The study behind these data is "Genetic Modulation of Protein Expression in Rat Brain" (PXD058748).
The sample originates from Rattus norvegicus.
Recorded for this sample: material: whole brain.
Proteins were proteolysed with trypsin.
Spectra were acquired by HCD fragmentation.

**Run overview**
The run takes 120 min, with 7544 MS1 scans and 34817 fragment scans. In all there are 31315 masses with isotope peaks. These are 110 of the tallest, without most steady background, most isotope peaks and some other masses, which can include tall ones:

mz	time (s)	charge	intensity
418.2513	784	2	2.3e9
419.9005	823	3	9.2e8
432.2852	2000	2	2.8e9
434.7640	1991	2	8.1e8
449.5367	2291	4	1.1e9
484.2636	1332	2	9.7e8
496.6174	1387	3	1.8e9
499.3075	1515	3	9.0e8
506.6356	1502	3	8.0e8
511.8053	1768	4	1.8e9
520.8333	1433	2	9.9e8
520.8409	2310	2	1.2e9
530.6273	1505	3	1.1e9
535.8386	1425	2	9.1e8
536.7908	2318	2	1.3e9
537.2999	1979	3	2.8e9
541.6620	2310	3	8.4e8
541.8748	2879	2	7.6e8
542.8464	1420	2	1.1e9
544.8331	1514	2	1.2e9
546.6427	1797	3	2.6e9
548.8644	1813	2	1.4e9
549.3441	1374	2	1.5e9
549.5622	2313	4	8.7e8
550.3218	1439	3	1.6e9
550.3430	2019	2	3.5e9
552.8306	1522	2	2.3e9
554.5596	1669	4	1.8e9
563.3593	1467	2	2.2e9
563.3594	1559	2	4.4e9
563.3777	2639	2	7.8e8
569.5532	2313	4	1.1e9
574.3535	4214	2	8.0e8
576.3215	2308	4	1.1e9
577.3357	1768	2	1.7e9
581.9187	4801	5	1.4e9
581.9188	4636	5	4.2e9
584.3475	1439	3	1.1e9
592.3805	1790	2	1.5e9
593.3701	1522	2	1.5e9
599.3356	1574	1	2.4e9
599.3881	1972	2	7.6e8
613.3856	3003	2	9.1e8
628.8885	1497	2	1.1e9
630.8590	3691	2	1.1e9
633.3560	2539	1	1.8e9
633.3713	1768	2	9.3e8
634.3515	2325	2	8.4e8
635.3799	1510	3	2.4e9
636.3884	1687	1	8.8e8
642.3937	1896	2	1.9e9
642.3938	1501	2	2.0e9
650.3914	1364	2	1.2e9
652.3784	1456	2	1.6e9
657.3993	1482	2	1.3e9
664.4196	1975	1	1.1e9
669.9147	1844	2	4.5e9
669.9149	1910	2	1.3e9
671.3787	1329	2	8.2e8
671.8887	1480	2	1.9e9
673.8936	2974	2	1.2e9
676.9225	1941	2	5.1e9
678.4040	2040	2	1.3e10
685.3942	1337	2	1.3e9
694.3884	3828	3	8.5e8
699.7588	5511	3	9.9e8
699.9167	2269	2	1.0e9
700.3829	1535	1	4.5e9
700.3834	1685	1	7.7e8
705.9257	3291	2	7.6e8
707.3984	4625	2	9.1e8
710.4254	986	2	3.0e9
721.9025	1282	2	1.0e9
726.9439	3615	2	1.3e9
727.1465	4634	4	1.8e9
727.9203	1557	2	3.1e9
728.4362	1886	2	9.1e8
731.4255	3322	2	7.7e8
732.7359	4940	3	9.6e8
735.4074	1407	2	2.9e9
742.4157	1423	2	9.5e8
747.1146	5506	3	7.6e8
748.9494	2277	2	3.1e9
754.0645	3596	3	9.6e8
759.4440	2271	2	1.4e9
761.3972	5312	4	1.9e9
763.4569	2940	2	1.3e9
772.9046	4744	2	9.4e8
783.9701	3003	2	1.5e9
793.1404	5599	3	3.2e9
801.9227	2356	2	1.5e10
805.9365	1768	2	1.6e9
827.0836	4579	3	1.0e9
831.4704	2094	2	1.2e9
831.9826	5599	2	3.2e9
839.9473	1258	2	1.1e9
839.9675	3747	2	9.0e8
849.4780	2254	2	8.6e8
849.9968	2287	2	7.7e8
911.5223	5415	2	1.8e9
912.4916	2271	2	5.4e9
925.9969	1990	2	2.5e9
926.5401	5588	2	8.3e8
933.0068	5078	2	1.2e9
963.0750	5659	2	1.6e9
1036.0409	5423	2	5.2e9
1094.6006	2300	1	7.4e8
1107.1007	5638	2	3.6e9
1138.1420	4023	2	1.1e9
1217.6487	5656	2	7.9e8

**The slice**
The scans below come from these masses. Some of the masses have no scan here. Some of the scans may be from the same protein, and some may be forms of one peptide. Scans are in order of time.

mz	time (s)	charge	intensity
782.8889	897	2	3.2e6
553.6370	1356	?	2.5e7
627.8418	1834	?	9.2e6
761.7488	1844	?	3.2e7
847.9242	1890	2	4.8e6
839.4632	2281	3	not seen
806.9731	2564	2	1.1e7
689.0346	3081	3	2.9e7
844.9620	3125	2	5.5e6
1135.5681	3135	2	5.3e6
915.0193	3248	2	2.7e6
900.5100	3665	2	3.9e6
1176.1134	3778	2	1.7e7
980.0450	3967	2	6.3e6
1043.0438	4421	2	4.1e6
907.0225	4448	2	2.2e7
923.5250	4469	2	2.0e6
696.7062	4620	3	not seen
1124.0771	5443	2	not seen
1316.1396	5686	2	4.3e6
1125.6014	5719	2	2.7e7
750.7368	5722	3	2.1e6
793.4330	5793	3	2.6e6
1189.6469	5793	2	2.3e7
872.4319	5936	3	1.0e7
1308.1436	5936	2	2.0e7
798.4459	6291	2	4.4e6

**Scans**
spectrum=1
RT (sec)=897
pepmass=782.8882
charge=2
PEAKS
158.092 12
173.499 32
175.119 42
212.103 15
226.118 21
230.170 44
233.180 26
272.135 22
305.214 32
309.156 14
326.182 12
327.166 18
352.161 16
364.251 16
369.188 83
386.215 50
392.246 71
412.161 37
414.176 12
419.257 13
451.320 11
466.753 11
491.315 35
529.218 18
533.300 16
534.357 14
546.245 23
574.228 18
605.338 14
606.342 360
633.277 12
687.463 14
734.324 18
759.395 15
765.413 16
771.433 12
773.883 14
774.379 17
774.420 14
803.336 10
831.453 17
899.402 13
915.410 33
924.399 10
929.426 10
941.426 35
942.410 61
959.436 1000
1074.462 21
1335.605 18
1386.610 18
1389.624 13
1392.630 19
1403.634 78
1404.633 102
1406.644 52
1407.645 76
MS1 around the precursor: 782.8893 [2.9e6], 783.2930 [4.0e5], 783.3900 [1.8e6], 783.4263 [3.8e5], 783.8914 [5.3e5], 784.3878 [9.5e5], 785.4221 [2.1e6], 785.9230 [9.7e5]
Potential peptides:
1. [TMTpro]-SVDPQTSC[Carbamidomethyl]PNR	0.99
Protein: Ankyrin repeat and sterile alpha motif domain containing 1B (Anks1b, A0A8I5Y9Y6)
Ions assigned: y1-NH3 = 158.09, y1 = 175.12, internal PN = 212.10, internal PQ = 226.12, y2-NH3 = 272.14, intact tag = 305.21, internal PQT-H2O = 309.16, internal PQT = 327.17, a1 = 364.25, y3-NH3 = 369.19, y3 = 386.22, b1 = 392.25, b2 = 491.32, y4-NH3 = 529.22, y4 = 546.25, internal PQTSC[Carbamidomethyl] = 574.23, b3 = 606.34, y5 = 633.28, y6 = 734.32, p-H2O^2 = 773.88, p-NH3^2 = 774.38, b5 = 831.45, y8-H2O = 941.43, y8-NH3 = 942.41, y8 = 959.44, y9 = 1074.46

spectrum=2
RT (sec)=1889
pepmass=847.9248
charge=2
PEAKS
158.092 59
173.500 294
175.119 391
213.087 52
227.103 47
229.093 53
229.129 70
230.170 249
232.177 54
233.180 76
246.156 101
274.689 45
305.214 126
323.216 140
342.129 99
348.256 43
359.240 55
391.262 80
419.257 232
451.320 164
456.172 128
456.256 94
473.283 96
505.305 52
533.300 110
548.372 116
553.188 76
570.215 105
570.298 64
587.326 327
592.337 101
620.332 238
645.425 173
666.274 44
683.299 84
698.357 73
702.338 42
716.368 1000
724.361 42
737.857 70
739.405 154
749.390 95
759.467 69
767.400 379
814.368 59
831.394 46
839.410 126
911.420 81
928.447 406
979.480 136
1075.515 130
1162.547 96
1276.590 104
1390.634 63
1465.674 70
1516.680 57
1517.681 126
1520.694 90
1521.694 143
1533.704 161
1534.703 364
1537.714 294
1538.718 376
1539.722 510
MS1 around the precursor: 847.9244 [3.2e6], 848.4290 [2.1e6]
Potential peptides:
1. [TMTpro]-NNSFPDENNIAR	0.99
Protein: Ecotropic viral integration site 5 (Evi5, A0A8I5ZM01)
Ions assigned: y1-NH3 = 158.09, y1 = 175.12, internal PD = 213.09, internal NN = 229.09, y2-NH3 = 229.13, y2 = 246.16, intact tag = 305.21, internal PDE = 342.13, y3 = 359.24, a1 = 391.26, b1 = 419.26, internal PDEN = 456.17, y4-NH3 = 456.26, y4 = 473.28, a2 = 505.31, b2 = 533.30, internal PDENN = 570.22, y5-NH3 = 570.30, y5 = 587.33, a3 = 592.34, b3 = 620.33, internal PDENNI = 683.30, y6-H2O = 698.36, y6 = 716.37, a4 = 739.41, b4-H2O = 749.39, b4 = 767.40, y7-NH3 = 814.37, y7 = 831.39, p-NH3^2 = 839.41, y8-NH3 = 911.42, y8 = 928.45, b6 = 979.48, y9 = 1075.52, y10 = 1162.55, y11 = 1276.59

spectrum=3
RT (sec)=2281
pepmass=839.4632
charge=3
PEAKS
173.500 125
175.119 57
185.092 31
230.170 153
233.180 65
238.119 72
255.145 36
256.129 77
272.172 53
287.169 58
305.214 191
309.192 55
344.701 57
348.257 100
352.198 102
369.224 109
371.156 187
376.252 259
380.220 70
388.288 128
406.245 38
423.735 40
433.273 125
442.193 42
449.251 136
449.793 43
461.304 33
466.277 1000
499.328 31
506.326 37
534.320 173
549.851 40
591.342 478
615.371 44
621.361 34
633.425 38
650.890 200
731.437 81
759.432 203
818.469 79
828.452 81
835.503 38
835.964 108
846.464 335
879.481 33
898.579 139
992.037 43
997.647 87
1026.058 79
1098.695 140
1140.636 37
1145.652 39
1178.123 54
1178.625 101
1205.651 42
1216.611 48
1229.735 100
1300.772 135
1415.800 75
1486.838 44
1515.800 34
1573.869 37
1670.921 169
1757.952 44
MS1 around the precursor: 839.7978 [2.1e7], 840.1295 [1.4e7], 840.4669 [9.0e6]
Potential peptides:
1. [TMTpro]-AGTGPASPSADAMTVK[TMTpro]PPPR	0.99
Protein: Contactin-2 (Cntn2, P22063)
Ions assigned: y1 = 175.12, internal SP = 185.09, internal TGP-H2O = 238.12, y2-NH3 = 255.15, internal TGP = 256.13, y2 = 272.17, intact tag = 305.21, a1 = 348.26, y3-NH3 = 352.20, y3 = 369.22, internal PSAD = 371.16, b1 = 376.25, b2 = 433.27, internal PSADA = 442.19, y4-NH3 = 449.25, y5^2 = 449.79, y4 = 466.28, y6^2 = 499.33, a3 = 506.33, b3 = 534.32, y7^2 = 549.85, b4 = 591.34, y8^2 = 615.37, internal TVK[TMTpro] = 633.43, y9^2 = 650.89, a6 = 731.44, b6 = 759.43, a7 = 818.47, b7-H2O = 828.45, y13^2 = 835.96, b7 = 846.46, y14^2 = 879.48, y5 = 898.58, y17^2 = 992.04, y6 = 997.65, b16^2 = 1026.06, y7 = 1098.70, b11 = 1216.61, y8 = 1229.74, y9 = 1300.77, y10 = 1415.80, y11 = 1486.84, y12 = 1573.87, y13 = 1670.92, y14 = 1757.95

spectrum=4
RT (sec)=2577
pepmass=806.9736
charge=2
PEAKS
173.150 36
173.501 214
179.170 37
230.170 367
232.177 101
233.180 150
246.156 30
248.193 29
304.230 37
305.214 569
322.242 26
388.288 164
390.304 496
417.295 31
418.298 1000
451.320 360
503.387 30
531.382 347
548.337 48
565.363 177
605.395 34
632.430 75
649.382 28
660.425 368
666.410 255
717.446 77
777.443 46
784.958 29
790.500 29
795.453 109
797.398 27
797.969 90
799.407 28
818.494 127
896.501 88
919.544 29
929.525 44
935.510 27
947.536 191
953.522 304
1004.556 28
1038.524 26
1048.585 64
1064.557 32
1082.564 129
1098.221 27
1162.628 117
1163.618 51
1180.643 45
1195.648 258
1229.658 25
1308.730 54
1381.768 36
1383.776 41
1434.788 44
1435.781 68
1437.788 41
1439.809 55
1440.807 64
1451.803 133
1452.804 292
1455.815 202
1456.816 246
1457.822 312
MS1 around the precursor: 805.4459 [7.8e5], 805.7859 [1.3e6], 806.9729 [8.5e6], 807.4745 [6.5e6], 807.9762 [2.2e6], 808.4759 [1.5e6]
Potential peptides:
1. [TMTpro]-ILEGTETNK[TMTpro]	0.99
Protein: Mitochondrial ribosomal protein S22 (Mrps22, Q0D2L2)
Ions assigned: intact tag = 305.21, a1 = 390.30, b1 = 418.30, y1 = 451.32, a2 = 503.39, b2 = 531.38, y2-NH3 = 548.34, y2 = 565.36, a3 = 632.43, y3-NH3 = 649.38, b3 = 660.43, y3 = 666.41, b4 = 717.45, y4-H2O = 777.44, a5 = 790.50, y4 = 795.45, p-H2O^2 = 797.97, b5 = 818.49, y5 = 896.50, a6 = 919.54, b6-H2O = 929.53, y6-H2O = 935.51, b6 = 947.54, y6 = 953.52, b7 = 1048.59, y7-H2O = 1064.56, y7 = 1082.56, b8 = 1162.63, y8 = 1195.65

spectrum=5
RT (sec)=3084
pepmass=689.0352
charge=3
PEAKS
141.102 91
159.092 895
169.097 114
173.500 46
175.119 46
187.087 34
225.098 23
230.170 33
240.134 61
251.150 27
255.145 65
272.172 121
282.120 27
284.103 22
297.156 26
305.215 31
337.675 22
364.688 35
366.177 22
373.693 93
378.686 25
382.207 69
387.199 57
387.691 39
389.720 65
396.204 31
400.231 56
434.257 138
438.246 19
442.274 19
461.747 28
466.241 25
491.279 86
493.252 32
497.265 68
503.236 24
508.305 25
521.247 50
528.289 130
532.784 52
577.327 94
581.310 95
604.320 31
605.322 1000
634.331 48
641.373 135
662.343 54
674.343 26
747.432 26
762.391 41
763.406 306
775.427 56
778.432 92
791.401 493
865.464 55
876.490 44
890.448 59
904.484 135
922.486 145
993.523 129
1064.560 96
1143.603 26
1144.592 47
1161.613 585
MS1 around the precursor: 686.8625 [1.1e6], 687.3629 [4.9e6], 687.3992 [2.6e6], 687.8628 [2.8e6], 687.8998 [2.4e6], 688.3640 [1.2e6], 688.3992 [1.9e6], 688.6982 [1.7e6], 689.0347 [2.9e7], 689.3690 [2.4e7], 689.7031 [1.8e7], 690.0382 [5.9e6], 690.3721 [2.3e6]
Potential peptides:
1. [TMTpro]-EGNWLPAAGSHLQQPR	0.99
Protein: Inositol-trisphosphate 3-kinase A (Itpka, P17105)
Ions assigned: internal PA-CO = 141.10, imm. W = 159.09, internal PA = 169.10, y1 = 175.12, internal SH = 225.10, internal PAA = 240.13, internal HL = 251.15, y2-NH3 = 255.15, y2 = 272.17, internal GSH = 282.12, internal PAAG = 297.16, intact tag = 305.22, y6^2 = 389.72, y3 = 400.23, b1 = 434.26, y8^2 = 461.75, internal SHLQ = 466.24, b2 = 491.28, y9^2 = 497.27, internal PAAGSH = 521.25, y4 = 528.29, y10^2 = 532.78, a3 = 577.33, y11^2 = 581.31, b3 = 605.32, y5 = 641.37, a4 = 763.41, y6 = 778.43, b4 = 791.40, y7 = 865.46, a5 = 876.49, b5 = 904.48, y8 = 922.49, y9 = 993.52, y10 = 1064.56, b8 = 1143.60, y11-NH3 = 1144.59, y11 = 1161.61

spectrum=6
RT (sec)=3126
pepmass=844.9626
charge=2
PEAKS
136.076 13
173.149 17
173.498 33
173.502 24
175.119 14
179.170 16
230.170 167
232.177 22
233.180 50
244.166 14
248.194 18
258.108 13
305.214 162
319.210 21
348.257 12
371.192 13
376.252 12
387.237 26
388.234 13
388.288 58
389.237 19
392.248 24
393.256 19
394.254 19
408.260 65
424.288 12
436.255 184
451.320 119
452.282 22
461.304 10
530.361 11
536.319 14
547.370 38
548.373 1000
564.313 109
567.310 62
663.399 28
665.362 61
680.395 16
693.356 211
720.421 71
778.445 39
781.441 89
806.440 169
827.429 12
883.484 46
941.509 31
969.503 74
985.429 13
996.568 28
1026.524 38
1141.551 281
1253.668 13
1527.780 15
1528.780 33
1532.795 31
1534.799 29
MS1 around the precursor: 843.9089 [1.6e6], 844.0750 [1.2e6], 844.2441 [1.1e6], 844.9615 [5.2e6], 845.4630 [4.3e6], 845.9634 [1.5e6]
Potential peptides:
1. [TMTpro]-MQELYGDPK[TMTpro]	0.99
Protein: 17S U2 SnRNP complex component HTATSF1 (Htatsf1, A6KSQ2)
Ions assigned: imm. Y = 136.08, internal QE = 258.11, intact tag = 305.21, internal QEL = 371.19, a1 = 408.26, b1 = 436.26, y1 = 451.32, y2-H2O = 530.36, a2 = 536.32, y2 = 548.37, b2 = 564.31, y3 = 663.40, a3 = 665.36, b3 = 693.36, y4 = 720.42, a4 = 778.45, b4 = 806.44, y5 = 883.48, a5 = 941.51, b5 = 969.50, y6 = 996.57, b6 = 1026.52, b7 = 1141.55, y8 = 1253.67

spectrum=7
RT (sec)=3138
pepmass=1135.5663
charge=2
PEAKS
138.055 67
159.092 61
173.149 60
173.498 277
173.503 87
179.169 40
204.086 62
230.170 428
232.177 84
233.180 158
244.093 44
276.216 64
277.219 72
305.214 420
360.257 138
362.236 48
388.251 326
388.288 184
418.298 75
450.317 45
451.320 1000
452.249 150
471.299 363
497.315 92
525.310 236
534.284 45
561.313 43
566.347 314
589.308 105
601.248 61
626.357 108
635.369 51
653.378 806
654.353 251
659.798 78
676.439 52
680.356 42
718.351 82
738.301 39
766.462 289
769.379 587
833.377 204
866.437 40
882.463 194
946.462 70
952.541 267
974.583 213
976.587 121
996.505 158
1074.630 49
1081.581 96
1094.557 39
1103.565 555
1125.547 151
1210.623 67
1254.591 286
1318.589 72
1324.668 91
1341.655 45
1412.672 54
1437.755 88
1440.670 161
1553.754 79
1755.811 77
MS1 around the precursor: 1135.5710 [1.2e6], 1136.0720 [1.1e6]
Potential peptides:
1. [TMTpro]-M[Oxidation]HEDINEEWISDK[TMTpro]	0.99
Protein: NADH-ubiquinone oxidoreductase 75 kDa subunit, mitochondrial (Ndufs1, Q66HF1)
Ions assigned: imm. W = 159.09, intact tag = 305.21, y1 = 451.32, b1 = 452.25, b2-CH4SO = 525.31, a2 = 561.31, y2 = 566.35, b2 = 589.31, y3-H2O = 635.37, y3 = 653.38, b3-CH4SO = 654.35, b8^2 = 659.80, b3 = 718.35, y4 = 766.46, b4-CH4SO = 769.38, b4 = 833.38, b5-CH4SO = 882.46, b5 = 946.46, y5 = 952.54, b6-CH4SO = 996.51, y6 = 1081.58, p-CH4SO^2 = 1103.57, b7-CH4SO = 1125.55, y7 = 1210.62, b8-CH4SO = 1254.59, b8 = 1318.59, y8 = 1324.67, y9 = 1437.76, b9-CH4SO = 1440.67, b10-CH4SO = 1553.75, b12-CH4SO = 1755.81

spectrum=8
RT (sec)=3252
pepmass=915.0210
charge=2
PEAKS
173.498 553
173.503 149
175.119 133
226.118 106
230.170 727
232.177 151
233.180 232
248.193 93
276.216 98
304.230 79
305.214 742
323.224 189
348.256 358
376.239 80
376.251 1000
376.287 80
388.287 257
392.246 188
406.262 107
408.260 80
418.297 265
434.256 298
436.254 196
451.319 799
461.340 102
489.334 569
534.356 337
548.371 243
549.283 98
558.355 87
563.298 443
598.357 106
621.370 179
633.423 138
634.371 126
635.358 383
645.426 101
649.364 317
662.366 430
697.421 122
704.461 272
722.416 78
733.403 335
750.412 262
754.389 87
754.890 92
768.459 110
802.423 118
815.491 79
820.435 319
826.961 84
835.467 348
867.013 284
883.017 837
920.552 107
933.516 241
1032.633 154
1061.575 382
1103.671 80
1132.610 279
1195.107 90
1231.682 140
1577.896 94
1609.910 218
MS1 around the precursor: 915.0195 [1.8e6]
Potential peptides:
1. [TMTpro]-EEVASLQAVM[Oxidation]K[TMTpro]	0.99
Protein: Rab GTPase-binding effector protein 1 (Rabep1, O35550)
Ions assigned: intact tag = 305.21, a1 = 406.26, b1 = 434.26, y1 = 451.32, y2-CH4SO = 534.36, b2 = 563.30, y2 = 598.36, y3-CH4SO = 633.42, a3 = 634.37, b3 = 662.37, y3 = 697.42, y4-CH4SO = 704.46, b4 = 733.40, y4 = 768.46, b5-H2O = 802.42, b5 = 820.44, p-CH4SO^2 = 883.02, b6 = 933.52, y7-CH4SO = 1032.63, b7 = 1061.58, y8-CH4SO = 1103.67, b8 = 1132.61, b9 = 1231.68

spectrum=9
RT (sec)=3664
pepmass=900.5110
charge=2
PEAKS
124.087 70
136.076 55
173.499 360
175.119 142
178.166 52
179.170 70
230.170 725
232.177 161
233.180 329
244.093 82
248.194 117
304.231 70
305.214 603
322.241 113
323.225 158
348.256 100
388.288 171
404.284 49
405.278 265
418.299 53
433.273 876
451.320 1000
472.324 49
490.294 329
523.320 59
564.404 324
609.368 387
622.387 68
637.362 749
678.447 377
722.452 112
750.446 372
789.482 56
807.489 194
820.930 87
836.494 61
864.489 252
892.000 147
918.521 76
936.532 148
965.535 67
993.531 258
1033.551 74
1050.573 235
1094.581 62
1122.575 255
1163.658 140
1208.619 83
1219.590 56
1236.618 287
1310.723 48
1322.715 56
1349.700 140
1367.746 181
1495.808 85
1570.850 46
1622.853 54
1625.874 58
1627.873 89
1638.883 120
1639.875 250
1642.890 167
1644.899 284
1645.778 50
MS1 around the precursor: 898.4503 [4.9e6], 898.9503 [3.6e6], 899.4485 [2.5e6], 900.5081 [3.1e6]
Potential peptides:
1. [TMTpro]-QGFLNEENLK[TMTpro]	0.99
Protein: Krev interaction trapped protein 1 (Krit1, A6K277)
Ions assigned: internal NE = 244.09, intact tag = 305.21, a1 = 405.28, b1 = 433.27, y1 = 451.32, b2 = 490.29, y2 = 564.40, a3 = 609.37, b3 = 637.36, y3 = 678.45, a4 = 722.45, b4 = 750.45, y4-H2O = 789.48, y4 = 807.49, a5 = 836.49, b5 = 864.49, p-NH3^2 = 892.00, y5-H2O = 918.52, y5 = 936.53, a6 = 965.54, b6 = 993.53, y6-NH3 = 1033.55, y6 = 1050.57, a7 = 1094.58, b7 = 1122.58, y7 = 1163.66, a8 = 1208.62, b8-NH3 = 1219.59, b8 = 1236.62, y8 = 1310.72, b9 = 1349.70, y9 = 1367.75

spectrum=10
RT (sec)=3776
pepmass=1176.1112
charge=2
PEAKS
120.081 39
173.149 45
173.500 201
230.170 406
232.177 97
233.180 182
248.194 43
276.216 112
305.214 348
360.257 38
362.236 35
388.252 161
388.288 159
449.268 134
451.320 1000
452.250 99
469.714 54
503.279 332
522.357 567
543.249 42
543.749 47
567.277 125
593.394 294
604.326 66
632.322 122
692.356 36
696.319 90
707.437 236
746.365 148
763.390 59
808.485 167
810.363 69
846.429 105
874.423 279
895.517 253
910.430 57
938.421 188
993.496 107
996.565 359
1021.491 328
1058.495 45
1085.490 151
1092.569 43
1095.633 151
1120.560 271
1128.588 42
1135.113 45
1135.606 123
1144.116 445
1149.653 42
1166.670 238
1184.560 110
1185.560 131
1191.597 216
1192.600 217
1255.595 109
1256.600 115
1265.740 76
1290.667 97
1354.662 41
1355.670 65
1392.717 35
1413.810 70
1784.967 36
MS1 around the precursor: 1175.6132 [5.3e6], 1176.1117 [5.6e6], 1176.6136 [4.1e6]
Potential peptides: no reliable match

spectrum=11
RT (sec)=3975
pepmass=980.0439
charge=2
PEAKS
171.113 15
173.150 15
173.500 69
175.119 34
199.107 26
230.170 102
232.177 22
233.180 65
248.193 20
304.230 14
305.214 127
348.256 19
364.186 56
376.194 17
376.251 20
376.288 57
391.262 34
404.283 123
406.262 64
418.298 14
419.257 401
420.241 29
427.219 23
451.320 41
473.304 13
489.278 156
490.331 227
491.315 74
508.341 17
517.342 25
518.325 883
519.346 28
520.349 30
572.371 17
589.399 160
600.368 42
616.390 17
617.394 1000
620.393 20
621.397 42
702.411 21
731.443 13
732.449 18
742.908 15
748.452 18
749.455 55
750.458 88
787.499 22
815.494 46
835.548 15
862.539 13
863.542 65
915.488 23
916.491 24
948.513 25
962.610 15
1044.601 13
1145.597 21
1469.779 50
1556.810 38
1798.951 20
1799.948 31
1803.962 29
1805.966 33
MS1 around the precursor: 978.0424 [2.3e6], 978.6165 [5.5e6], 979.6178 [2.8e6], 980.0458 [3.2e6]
Potential peptides:
1. [TMTpro]-VSPNITQPTLDLGSGR	0.90
Protein: Polynucleotide 5'-hydroxyl-kinase NOL9 (Nol9, A0A8I5YBW7)
Ions assigned: y1 = 175.12, intact tag = 305.21, y4 = 376.19, a1 = 376.29, b1 = 404.28, b2-H2O = 473.30, y5 = 489.28, b2 = 491.32, b4 = 702.41, a5 = 787.50, b5 = 815.49, y9 = 915.49, y9 isotope = 916.49, b7 = 1044.60

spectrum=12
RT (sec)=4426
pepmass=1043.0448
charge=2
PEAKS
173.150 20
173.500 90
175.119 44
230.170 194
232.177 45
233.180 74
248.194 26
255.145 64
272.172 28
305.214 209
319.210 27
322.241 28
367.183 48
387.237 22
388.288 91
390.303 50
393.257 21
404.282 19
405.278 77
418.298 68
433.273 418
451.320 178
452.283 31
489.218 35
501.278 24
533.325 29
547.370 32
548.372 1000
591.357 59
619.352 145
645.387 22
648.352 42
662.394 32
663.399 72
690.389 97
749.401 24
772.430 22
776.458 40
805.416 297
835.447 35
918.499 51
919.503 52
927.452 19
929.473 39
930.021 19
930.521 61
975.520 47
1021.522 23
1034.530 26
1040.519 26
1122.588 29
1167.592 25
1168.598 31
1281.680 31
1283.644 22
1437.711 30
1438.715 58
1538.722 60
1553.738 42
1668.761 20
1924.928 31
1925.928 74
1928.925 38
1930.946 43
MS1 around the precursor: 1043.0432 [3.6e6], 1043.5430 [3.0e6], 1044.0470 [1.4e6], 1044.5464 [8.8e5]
Potential peptides:
1. [TMTpro]-QWADIGFQGDDPK[TMTpro]	0.99
Protein: RCG51066 (Elmod2, A6IYF4)
Ions assigned: intact tag = 305.21, a1 = 405.28, b1 = 433.27, y1 = 451.32, y2 = 548.37, a2 = 591.36, b2 = 619.35, y3-H2O = 645.39, a3 = 662.39, y3 = 663.40, b3 = 690.39, b4 = 805.42, y5 = 835.45, b5 = 918.50, b5 isotope = 919.50, b6 = 975.52, p-NH3^2 = 1034.53, b7 = 1122.59, y8 = 1167.59, y8 isotope = 1168.60

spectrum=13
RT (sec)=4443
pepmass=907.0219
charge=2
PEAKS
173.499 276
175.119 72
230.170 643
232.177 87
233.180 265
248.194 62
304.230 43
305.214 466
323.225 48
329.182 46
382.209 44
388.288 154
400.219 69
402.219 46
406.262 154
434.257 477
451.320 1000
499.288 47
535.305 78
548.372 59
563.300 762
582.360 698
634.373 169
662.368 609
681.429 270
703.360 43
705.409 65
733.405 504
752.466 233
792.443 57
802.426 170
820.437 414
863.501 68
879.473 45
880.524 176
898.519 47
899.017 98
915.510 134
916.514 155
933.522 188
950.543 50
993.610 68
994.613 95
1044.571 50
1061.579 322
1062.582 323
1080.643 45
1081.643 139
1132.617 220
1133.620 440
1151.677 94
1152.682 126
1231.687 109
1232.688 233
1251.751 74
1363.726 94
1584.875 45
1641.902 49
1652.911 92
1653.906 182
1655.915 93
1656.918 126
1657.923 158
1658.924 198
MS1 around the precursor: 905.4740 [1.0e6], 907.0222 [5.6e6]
Relative to scan 8, the neutral mass is about 16.00 Da lighter. Recurring here: scan 8's b3, b4, b5, b6, b7, b8, b9 and y1. Moved by the same mass: that scan's y2 to 582.36, y3 to 681.43, y4 to 752.47.
Potential peptides:
1. [TMTpro]-EEVASLQAVMK[TMTpro]	0.99
Protein: Rab GTPase-binding effector protein 1 (Rabep1, O35550)
Ions assigned: intact tag = 305.21, internal SLQ = 329.18, internal ASLQ = 400.22, a1 = 406.26, b1 = 434.26, y1 = 451.32, a2 = 535.31, b2 = 563.30, y2 = 582.36, a3 = 634.37, b3 = 662.37, y3 = 681.43, a4 = 705.41, b4 = 733.41, y4 = 752.47, a5 = 792.44, b5-H2O = 802.43, b5 = 820.44, y5-NH3 = 863.50, y5 = 880.52, b6-H2O = 915.51, b6-H2O isotope = 916.51, b6 = 933.52, y6 = 993.61, b7 = 1061.58, b7 isotope = 1062.58, y7 = 1080.64, b8 = 1132.62, y8 = 1151.68, y8 isotope = 1152.68, b9 = 1231.69

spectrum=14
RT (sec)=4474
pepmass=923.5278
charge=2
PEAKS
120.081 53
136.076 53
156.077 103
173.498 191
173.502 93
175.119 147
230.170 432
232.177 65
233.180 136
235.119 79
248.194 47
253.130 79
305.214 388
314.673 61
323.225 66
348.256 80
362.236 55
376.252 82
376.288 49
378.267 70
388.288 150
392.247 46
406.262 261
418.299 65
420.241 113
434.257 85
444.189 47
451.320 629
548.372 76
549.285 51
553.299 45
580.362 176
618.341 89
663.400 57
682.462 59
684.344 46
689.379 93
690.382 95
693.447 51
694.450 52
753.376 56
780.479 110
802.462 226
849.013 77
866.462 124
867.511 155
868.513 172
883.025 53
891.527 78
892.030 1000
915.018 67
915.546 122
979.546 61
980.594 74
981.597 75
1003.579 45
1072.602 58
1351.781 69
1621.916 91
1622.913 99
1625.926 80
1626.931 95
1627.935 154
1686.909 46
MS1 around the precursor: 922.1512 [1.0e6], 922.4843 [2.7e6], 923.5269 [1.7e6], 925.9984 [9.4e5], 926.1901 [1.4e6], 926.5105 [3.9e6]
Potential peptides:
1. [TMTpro]-TM[Oxidation]EALLSSIEK[TMTpro]	0.99
Protein: Phosphoribosyl transferase domain containing 1 (Prtfdc1, A0ABK0LLE0)
Ions assigned: intact tag = 305.21, a1 = 378.27, b1 = 406.26, y5^2 = 434.26, y1 = 451.32, b2 = 553.30, y2 = 580.36, b3-CH4SO = 618.34, b4-CH4SO = 689.38, y3 = 693.45, b4 = 753.38, y4 = 780.48, b5-CH4SO = 802.46, b5 = 866.46, y5 = 867.51, y5 isotope = 868.51, p-CH4SO^2 = 891.53, p-NH3^2 = 915.02, b6-CH4SO = 915.55, b6 = 979.55, y6 = 980.59, y6 isotope = 981.60

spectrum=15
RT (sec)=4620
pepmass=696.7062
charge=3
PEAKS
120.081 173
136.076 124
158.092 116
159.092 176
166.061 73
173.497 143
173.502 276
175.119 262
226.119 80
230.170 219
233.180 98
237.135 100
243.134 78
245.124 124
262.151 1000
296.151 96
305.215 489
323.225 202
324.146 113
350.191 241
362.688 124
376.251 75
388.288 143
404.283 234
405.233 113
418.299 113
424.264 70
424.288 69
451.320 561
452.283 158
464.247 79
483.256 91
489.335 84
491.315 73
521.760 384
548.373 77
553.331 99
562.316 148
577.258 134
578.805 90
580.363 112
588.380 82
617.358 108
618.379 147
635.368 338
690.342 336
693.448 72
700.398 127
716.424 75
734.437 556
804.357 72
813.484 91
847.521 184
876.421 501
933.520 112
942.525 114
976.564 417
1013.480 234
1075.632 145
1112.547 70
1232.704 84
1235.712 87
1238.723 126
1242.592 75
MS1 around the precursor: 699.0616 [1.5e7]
Potential peptides:
1. [TMTpro]-VSGSVLEVHWIAEDSR	0.99
Protein: L antigen family member 3 (Lage3, A6KRQ5)
Ions assigned: y1-NH3 = 158.09, imm. W = 159.09, y1 = 175.12, internal VH = 237.14, internal LE = 243.13, y2-NH3 = 245.12, y2 = 262.15, internal HW-CO = 296.15, intact tag = 305.22, internal HW = 324.15, b1 = 404.28, b2 = 491.32, y5 = 577.26, b4-H2O = 617.36, b4 = 635.37, y6 = 690.34, b5-H2O = 716.42, b5 = 734.44, b6 = 847.52, y7 = 876.42, b7 = 976.56, y8 = 1013.48, b8 = 1075.63, y9 = 1112.55

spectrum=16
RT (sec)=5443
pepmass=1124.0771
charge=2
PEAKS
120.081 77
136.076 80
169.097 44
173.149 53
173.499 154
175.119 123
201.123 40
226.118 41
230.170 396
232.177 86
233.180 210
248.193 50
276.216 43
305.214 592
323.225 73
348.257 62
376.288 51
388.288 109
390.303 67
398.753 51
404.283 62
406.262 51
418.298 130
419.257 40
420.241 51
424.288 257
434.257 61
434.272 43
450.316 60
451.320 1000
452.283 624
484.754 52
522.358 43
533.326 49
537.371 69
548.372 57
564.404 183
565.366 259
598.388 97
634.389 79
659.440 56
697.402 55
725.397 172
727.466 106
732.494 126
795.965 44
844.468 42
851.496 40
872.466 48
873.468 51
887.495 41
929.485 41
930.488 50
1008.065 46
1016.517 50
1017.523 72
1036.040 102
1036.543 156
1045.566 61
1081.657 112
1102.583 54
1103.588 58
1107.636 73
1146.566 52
Potential peptides:
1. [TMTpro]-FLC[Carbamidomethyl]FGSEGGTC[Carbamidomethyl]YIK[TMTpro]	0.99
Protein: Ro60, Y RNA binding protein (Ro60, A0ABK0LK12)
Ions assigned: imm. F = 120.08, imm. Y = 136.08, intact tag = 305.21, a1 = 424.29, y1 = 451.32, b1 = 452.28, a2 = 537.37, y2 = 564.40, b2 = 565.37, a3 = 697.40, b3 = 725.40, y3 = 727.47, a4 = 844.47, b4 = 872.47, b4 isotope = 873.47, y4 = 887.50, b5 = 929.49, b6 = 1016.52, y6 = 1045.57, y7 = 1102.58, y7 isotope = 1103.59

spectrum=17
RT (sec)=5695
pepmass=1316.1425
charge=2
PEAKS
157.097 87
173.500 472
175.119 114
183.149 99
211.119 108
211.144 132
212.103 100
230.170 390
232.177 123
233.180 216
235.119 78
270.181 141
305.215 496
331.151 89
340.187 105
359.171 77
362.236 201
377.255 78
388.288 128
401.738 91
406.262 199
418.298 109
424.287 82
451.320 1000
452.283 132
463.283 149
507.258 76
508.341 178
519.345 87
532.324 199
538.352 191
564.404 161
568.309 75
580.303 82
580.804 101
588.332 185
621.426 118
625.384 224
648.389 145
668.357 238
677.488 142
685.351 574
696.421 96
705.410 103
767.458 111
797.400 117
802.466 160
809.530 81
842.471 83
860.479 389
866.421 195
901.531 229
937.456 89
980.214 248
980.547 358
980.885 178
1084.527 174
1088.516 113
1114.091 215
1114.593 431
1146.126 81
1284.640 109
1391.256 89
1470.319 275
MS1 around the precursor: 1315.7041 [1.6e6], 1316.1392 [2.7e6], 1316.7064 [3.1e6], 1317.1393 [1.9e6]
Potential peptides:
1. [TMTpro]-GPEYDAFLDEFM[Oxidation]EAASSK[TMTpro]	0.99
Protein: NADP-dependent malic enzyme (Me1, P13697)
Ions assigned: intact tag = 305.22, b1 = 362.24, y1 = 451.32, y2 = 538.35, b3 = 588.33, y3 = 625.38, y4 = 696.42, y5 = 767.46, b5 = 866.42, b6 = 937.46, b7 = 1084.53

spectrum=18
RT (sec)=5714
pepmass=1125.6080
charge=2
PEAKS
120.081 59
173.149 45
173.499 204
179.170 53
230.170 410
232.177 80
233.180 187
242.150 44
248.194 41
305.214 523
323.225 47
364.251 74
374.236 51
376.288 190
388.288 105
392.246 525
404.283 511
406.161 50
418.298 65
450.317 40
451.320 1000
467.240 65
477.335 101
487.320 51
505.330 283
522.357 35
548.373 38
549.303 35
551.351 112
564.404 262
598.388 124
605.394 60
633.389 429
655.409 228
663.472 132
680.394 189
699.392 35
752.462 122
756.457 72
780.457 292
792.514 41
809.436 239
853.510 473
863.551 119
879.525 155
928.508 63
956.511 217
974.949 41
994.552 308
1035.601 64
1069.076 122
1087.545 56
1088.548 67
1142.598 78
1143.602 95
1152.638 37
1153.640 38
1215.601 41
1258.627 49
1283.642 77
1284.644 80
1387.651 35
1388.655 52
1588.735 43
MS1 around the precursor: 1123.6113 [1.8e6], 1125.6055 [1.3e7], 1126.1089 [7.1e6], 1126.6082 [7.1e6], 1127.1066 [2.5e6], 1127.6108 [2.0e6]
Potential peptides:
1. [TMTpro]-VFEEFMQGDAEVLK[TMTpro]	0.90
Protein: Inositol-trisphosphate 3-kinase A (Itpka, P17105)
Ions assigned: imm. F = 120.08, intact tag = 305.21, a1 = 376.29, b1 = 404.28, internal FEE = 406.16, y1 = 451.32, b2 = 551.35, y2 = 564.40, y3 = 663.47, b3 = 680.39, y4 = 792.51, b4 = 809.44, y5 = 863.55, a5 = 928.51, b5 = 956.51, y7 = 1035.60, b6 = 1087.55, b6 isotope = 1088.55, b7 = 1215.60, b9 = 1387.65, b9 isotope = 1388.66

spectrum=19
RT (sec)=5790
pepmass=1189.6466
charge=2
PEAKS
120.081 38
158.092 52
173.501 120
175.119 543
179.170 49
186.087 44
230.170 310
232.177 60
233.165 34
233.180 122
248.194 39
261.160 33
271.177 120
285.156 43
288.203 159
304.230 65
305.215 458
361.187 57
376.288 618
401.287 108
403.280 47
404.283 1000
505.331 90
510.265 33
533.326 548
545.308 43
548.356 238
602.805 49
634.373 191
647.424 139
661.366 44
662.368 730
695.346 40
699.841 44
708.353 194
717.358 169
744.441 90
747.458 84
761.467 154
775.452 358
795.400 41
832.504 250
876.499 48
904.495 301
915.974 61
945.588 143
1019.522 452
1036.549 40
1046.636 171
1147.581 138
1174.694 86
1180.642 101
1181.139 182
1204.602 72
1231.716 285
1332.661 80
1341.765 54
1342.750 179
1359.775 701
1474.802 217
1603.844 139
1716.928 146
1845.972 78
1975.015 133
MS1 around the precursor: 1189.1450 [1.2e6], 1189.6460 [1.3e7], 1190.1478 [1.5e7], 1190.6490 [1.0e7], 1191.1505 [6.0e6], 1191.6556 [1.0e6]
Potential peptides:
1. [TMTpro]-VEELEDQGQTLANVFILR	0.99
Protein: Ephexin-1 (Ngef, Q5BKC9)
Ions assigned: imm. F = 120.08, y1-NH3 = 158.09, y1 = 175.12, internal QG = 186.09, internal FI-CO = 233.17, internal FI = 261.16, y2-NH3 = 271.18, internal ANV = 285.16, y2 = 288.20, intact tag = 305.22, internal NVF = 361.19, a1 = 376.29, y3 = 401.29, b1 = 404.28, a2 = 505.33, b2 = 533.33, y4 = 548.36, a3 = 634.37, y5 = 647.42, b3 = 662.37, y6-NH3 = 744.44, a4 = 747.46, y6 = 761.47, b4 = 775.45, y7 = 832.50, a5 = 876.50, b5 = 904.50, y8 = 945.59, b6 = 1019.52, y9 = 1046.64, b7 = 1147.58, y10 = 1174.69, p-H2O^2 = 1180.64, p-NH3^2 = 1181.14, b8 = 1204.60, y11 = 1231.72, b9 = 1332.66, y12-H2O = 1341.77, y12-NH3 = 1342.75, y12 = 1359.78, y13 = 1474.80, y14 = 1603.84, y15 = 1716.93, y16 = 1845.97, y17 = 1975.02

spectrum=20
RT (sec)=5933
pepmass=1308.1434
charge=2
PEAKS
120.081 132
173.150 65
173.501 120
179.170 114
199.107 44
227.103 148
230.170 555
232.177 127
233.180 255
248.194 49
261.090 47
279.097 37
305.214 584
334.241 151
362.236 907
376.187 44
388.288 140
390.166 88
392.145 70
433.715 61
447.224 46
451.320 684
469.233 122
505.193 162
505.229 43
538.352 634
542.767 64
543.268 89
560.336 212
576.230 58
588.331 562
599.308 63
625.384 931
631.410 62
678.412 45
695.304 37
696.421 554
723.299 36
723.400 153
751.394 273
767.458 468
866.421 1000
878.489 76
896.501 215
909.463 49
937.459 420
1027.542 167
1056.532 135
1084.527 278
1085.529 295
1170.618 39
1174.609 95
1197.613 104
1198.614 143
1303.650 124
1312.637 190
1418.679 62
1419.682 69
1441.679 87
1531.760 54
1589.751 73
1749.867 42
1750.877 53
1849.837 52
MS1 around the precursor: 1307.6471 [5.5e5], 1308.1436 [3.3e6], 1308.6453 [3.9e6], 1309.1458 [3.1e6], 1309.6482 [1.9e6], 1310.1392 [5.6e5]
Compared with scan 17, this peptide measures about 16.00 Da lighter. Recurring here: scan 17's b5, b6, b7, y1, y2, y3, y4 and y5.
Potential peptides:
1. [TMTpro]-GPEYDAFLDEFMEAASSK[TMTpro]	0.99
Protein: NADP-dependent malic enzyme (Me1, P13697)
Ions assigned: imm. F = 120.08, internal PE-CO = 199.11, internal PE = 227.10, internal ME = 261.09, internal YD = 279.10, intact tag = 305.21, a1 = 334.24, b1 = 362.24, internal FLD = 376.19, internal PEY = 390.17, internal DEF = 392.15, internal DAFL = 447.22, y1 = 451.32, internal PEYD = 505.19, internal FLDE = 505.23, y2 = 538.35, a3 = 560.34, internal PEYDA = 576.23, b3 = 588.33, y3 = 625.38, y4-H2O = 678.41, y4 = 696.42, internal PEYDAF = 723.30, a4 = 723.40, b4 = 751.39, y5 = 767.46, b5 = 866.42, y6-H2O = 878.49, y6 = 896.50, a6 = 909.46, b6 = 937.46, y7 = 1027.54, a7 = 1056.53, b7 = 1084.53, b7 isotope = 1085.53, y8 = 1174.61, b8 = 1197.61, b8 isotope = 1198.61, y9 = 1303.65, b9 = 1312.64, y10 = 1418.68, y10 isotope = 1419.68, b10 = 1441.68, y11 = 1531.76, y13 = 1749.87, y13 isotope = 1750.88

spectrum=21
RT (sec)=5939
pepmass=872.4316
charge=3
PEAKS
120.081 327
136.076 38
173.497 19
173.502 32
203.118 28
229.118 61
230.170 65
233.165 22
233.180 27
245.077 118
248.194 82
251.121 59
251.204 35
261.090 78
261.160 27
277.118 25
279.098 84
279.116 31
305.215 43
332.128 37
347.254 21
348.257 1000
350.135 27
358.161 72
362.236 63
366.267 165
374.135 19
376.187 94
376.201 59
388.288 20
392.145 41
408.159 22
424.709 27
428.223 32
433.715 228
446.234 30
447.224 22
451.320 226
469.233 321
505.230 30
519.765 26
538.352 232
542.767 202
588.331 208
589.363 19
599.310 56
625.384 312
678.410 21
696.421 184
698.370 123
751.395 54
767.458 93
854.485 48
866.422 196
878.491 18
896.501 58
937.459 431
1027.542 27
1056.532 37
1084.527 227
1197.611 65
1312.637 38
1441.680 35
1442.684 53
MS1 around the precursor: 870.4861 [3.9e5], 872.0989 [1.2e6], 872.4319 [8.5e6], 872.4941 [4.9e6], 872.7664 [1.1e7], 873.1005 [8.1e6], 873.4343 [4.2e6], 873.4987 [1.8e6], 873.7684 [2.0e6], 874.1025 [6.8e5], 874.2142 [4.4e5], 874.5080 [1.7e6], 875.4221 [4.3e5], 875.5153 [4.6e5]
Same neutral mass as scan 20, at another charge and at about the same time. Shared peaks include that scan's b10, y1, y2, y3, y4, y5, y6 and y7.
Potential peptides:
1. [TMTpro]-GPEYDAFLDEFMEAASSK[TMTpro]	0.99
Protein: NADP-dependent malic enzyme (Me1, P13697)
Ions assigned: imm. F = 120.08, imm. Y = 136.08, internal LD = 229.12, internal FL-CO = 233.17, internal DE = 245.08, internal FM-CO = 251.12, internal ME = 261.09, internal FL = 261.16, internal EF = 277.12, internal YD = 279.10, internal FM = 279.12, intact tag = 305.22, internal MEA = 332.13, internal YDA = 350.14, internal LDE = 358.16, b1 = 362.24, internal DEF-H2O = 374.14, internal FLD = 376.19, internal DEF = 392.15, internal EFM = 408.16, internal DAFL = 447.22, y1 = 451.32, internal FLDE = 505.23, y2 = 538.35, b3 = 588.33, y3 = 625.38, y4-H2O = 678.41, y4 = 696.42, b4 = 751.40, y5 = 767.46, b5 = 866.42, y6-H2O = 878.49, y6 = 896.50, b6 = 937.46, y7 = 1027.54, a7 = 1056.53, b7 = 1084.53, b8 = 1197.61, b9 = 1312.64, b10 = 1441.68, b10 isotope = 1442.68

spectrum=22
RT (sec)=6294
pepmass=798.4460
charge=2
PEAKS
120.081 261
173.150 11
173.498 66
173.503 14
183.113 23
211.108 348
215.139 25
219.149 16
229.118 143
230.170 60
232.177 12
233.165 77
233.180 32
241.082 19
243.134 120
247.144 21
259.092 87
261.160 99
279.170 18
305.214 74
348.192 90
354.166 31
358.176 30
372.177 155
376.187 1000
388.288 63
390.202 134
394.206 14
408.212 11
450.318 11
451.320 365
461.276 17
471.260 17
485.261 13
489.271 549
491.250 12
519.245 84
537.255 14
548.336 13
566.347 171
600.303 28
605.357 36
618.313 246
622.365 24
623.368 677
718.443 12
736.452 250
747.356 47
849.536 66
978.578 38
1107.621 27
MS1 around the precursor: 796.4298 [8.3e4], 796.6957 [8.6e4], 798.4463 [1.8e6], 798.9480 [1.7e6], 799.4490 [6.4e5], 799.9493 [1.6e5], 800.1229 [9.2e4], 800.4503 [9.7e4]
Potential peptides:
1. [Acetyl]-SVFLEELLGDK[TMTpro]	0.99
Protein: Nucleoredoxin (Nxn, A0A8I6A4C2)
Ions assigned: imm. F = 120.08, b2-H2O = 211.11, internal LE-CO = 215.14, internal VF-CO = 219.15, b2 = 229.12, internal FL-CO = 233.17, internal EE-H2O = 241.08, internal LE = 243.13, internal VF = 247.14, internal EE = 259.09, internal FL = 261.16, intact tag = 305.21, a3 = 348.19, internal LEE-H2O = 354.17, b3-H2O = 358.18, internal LEE = 372.18, b3 = 376.19, internal FLE = 390.20, y1 = 451.32, a4 = 461.28, b4-H2O = 471.26, internal LEEL = 485.26, b4 = 489.27, internal FLEE = 519.25, y2-H2O = 548.34, y2 = 566.35, b5-H2O = 600.30, y3-H2O = 605.36, b5 = 618.31, y3 = 623.37, y4-H2O = 718.44, y4 = 736.45, b6 = 747.36, y5 = 849.54, y6 = 978.58, y7 = 1107.62

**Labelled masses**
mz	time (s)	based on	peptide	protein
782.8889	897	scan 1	[TMTpro]-SVDPQTSC[Carbamidomethyl]PNR	Anks1b
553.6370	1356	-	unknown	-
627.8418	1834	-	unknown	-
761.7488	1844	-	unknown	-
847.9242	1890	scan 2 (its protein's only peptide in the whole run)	[TMTpro]-NNSFPDENNIAR	Evi5 (rests on one peptide)
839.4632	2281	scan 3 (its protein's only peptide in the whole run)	[TMTpro]-AGTGPASPSADAMTVK[TMTpro]PPPR	Cntn2 (rests on one peptide)
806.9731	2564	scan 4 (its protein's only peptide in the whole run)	[TMTpro]-ILEGTETNK[TMTpro]	Mrps22 (rests on one peptide)
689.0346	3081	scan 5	[TMTpro]-EGNWLPAAGSHLQQPR	Itpka
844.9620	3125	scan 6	[TMTpro]-MQELYGDPK[TMTpro]	Htatsf1
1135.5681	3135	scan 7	[TMTpro]-M[Oxidation]HEDINEEWISDK[TMTpro]	Ndufs1
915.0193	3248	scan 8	[TMTpro]-EEVASLQAVM[Oxidation]K[TMTpro]	Rabep1
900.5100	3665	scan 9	[TMTpro]-QGFLNEENLK[TMTpro]	Krit1
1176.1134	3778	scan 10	unknown	-
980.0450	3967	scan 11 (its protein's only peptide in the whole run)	[TMTpro]-VSPNITQPTLDLGSGR	Nol9 (rests on one peptide)
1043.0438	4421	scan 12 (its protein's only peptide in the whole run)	[TMTpro]-QWADIGFQGDDPK[TMTpro]	Elmod2 (rests on one peptide)
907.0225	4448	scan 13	[TMTpro]-EEVASLQAVMK[TMTpro]	Rabep1
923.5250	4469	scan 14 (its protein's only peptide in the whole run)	[TMTpro]-TM[Oxidation]EALLSSIEK[TMTpro]	Prtfdc1 (rests on one peptide)
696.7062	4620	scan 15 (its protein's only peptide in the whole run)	[TMTpro]-VSGSVLEVHWIAEDSR	Lage3 (rests on one peptide)
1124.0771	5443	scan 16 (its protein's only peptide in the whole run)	[TMTpro]-FLC[Carbamidomethyl]FGSEGGTC[Carbamidomethyl]YIK[TMTpro]	Ro60 (rests on one peptide)
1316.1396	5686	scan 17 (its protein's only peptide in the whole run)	[TMTpro]-GPEYDAFLDEFM[Oxidation]EAASSK[TMTpro]	Me1 (rests on one peptide)
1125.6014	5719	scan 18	[TMTpro]-VFEEFMQGDAEVLK[TMTpro]	Itpka
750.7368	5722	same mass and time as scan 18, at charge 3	[TMTpro]-VFEEFMQGDAEVLK[TMTpro]	Itpka
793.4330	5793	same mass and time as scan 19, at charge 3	[TMTpro]-VEELEDQGQTLANVFILR	Ngef
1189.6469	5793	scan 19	[TMTpro]-VEELEDQGQTLANVFILR	Ngef
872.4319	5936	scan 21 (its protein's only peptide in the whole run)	[TMTpro]-GPEYDAFLDEFMEAASSK[TMTpro]	Me1 (rests on one peptide)
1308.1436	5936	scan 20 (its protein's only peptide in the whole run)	[TMTpro]-GPEYDAFLDEFMEAASSK[TMTpro]	Me1 (rests on one peptide)
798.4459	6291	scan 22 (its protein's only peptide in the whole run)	[Acetyl]-SVFLEELLGDK[TMTpro]	Nxn (rests on one peptide)

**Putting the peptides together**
- Scans 5 and 18: 2 peptides of Inositol-trisphosphate 3-kinase A (Itpka, P17105). These scans cover residues 101-116 and 356-369 of its 459 residues.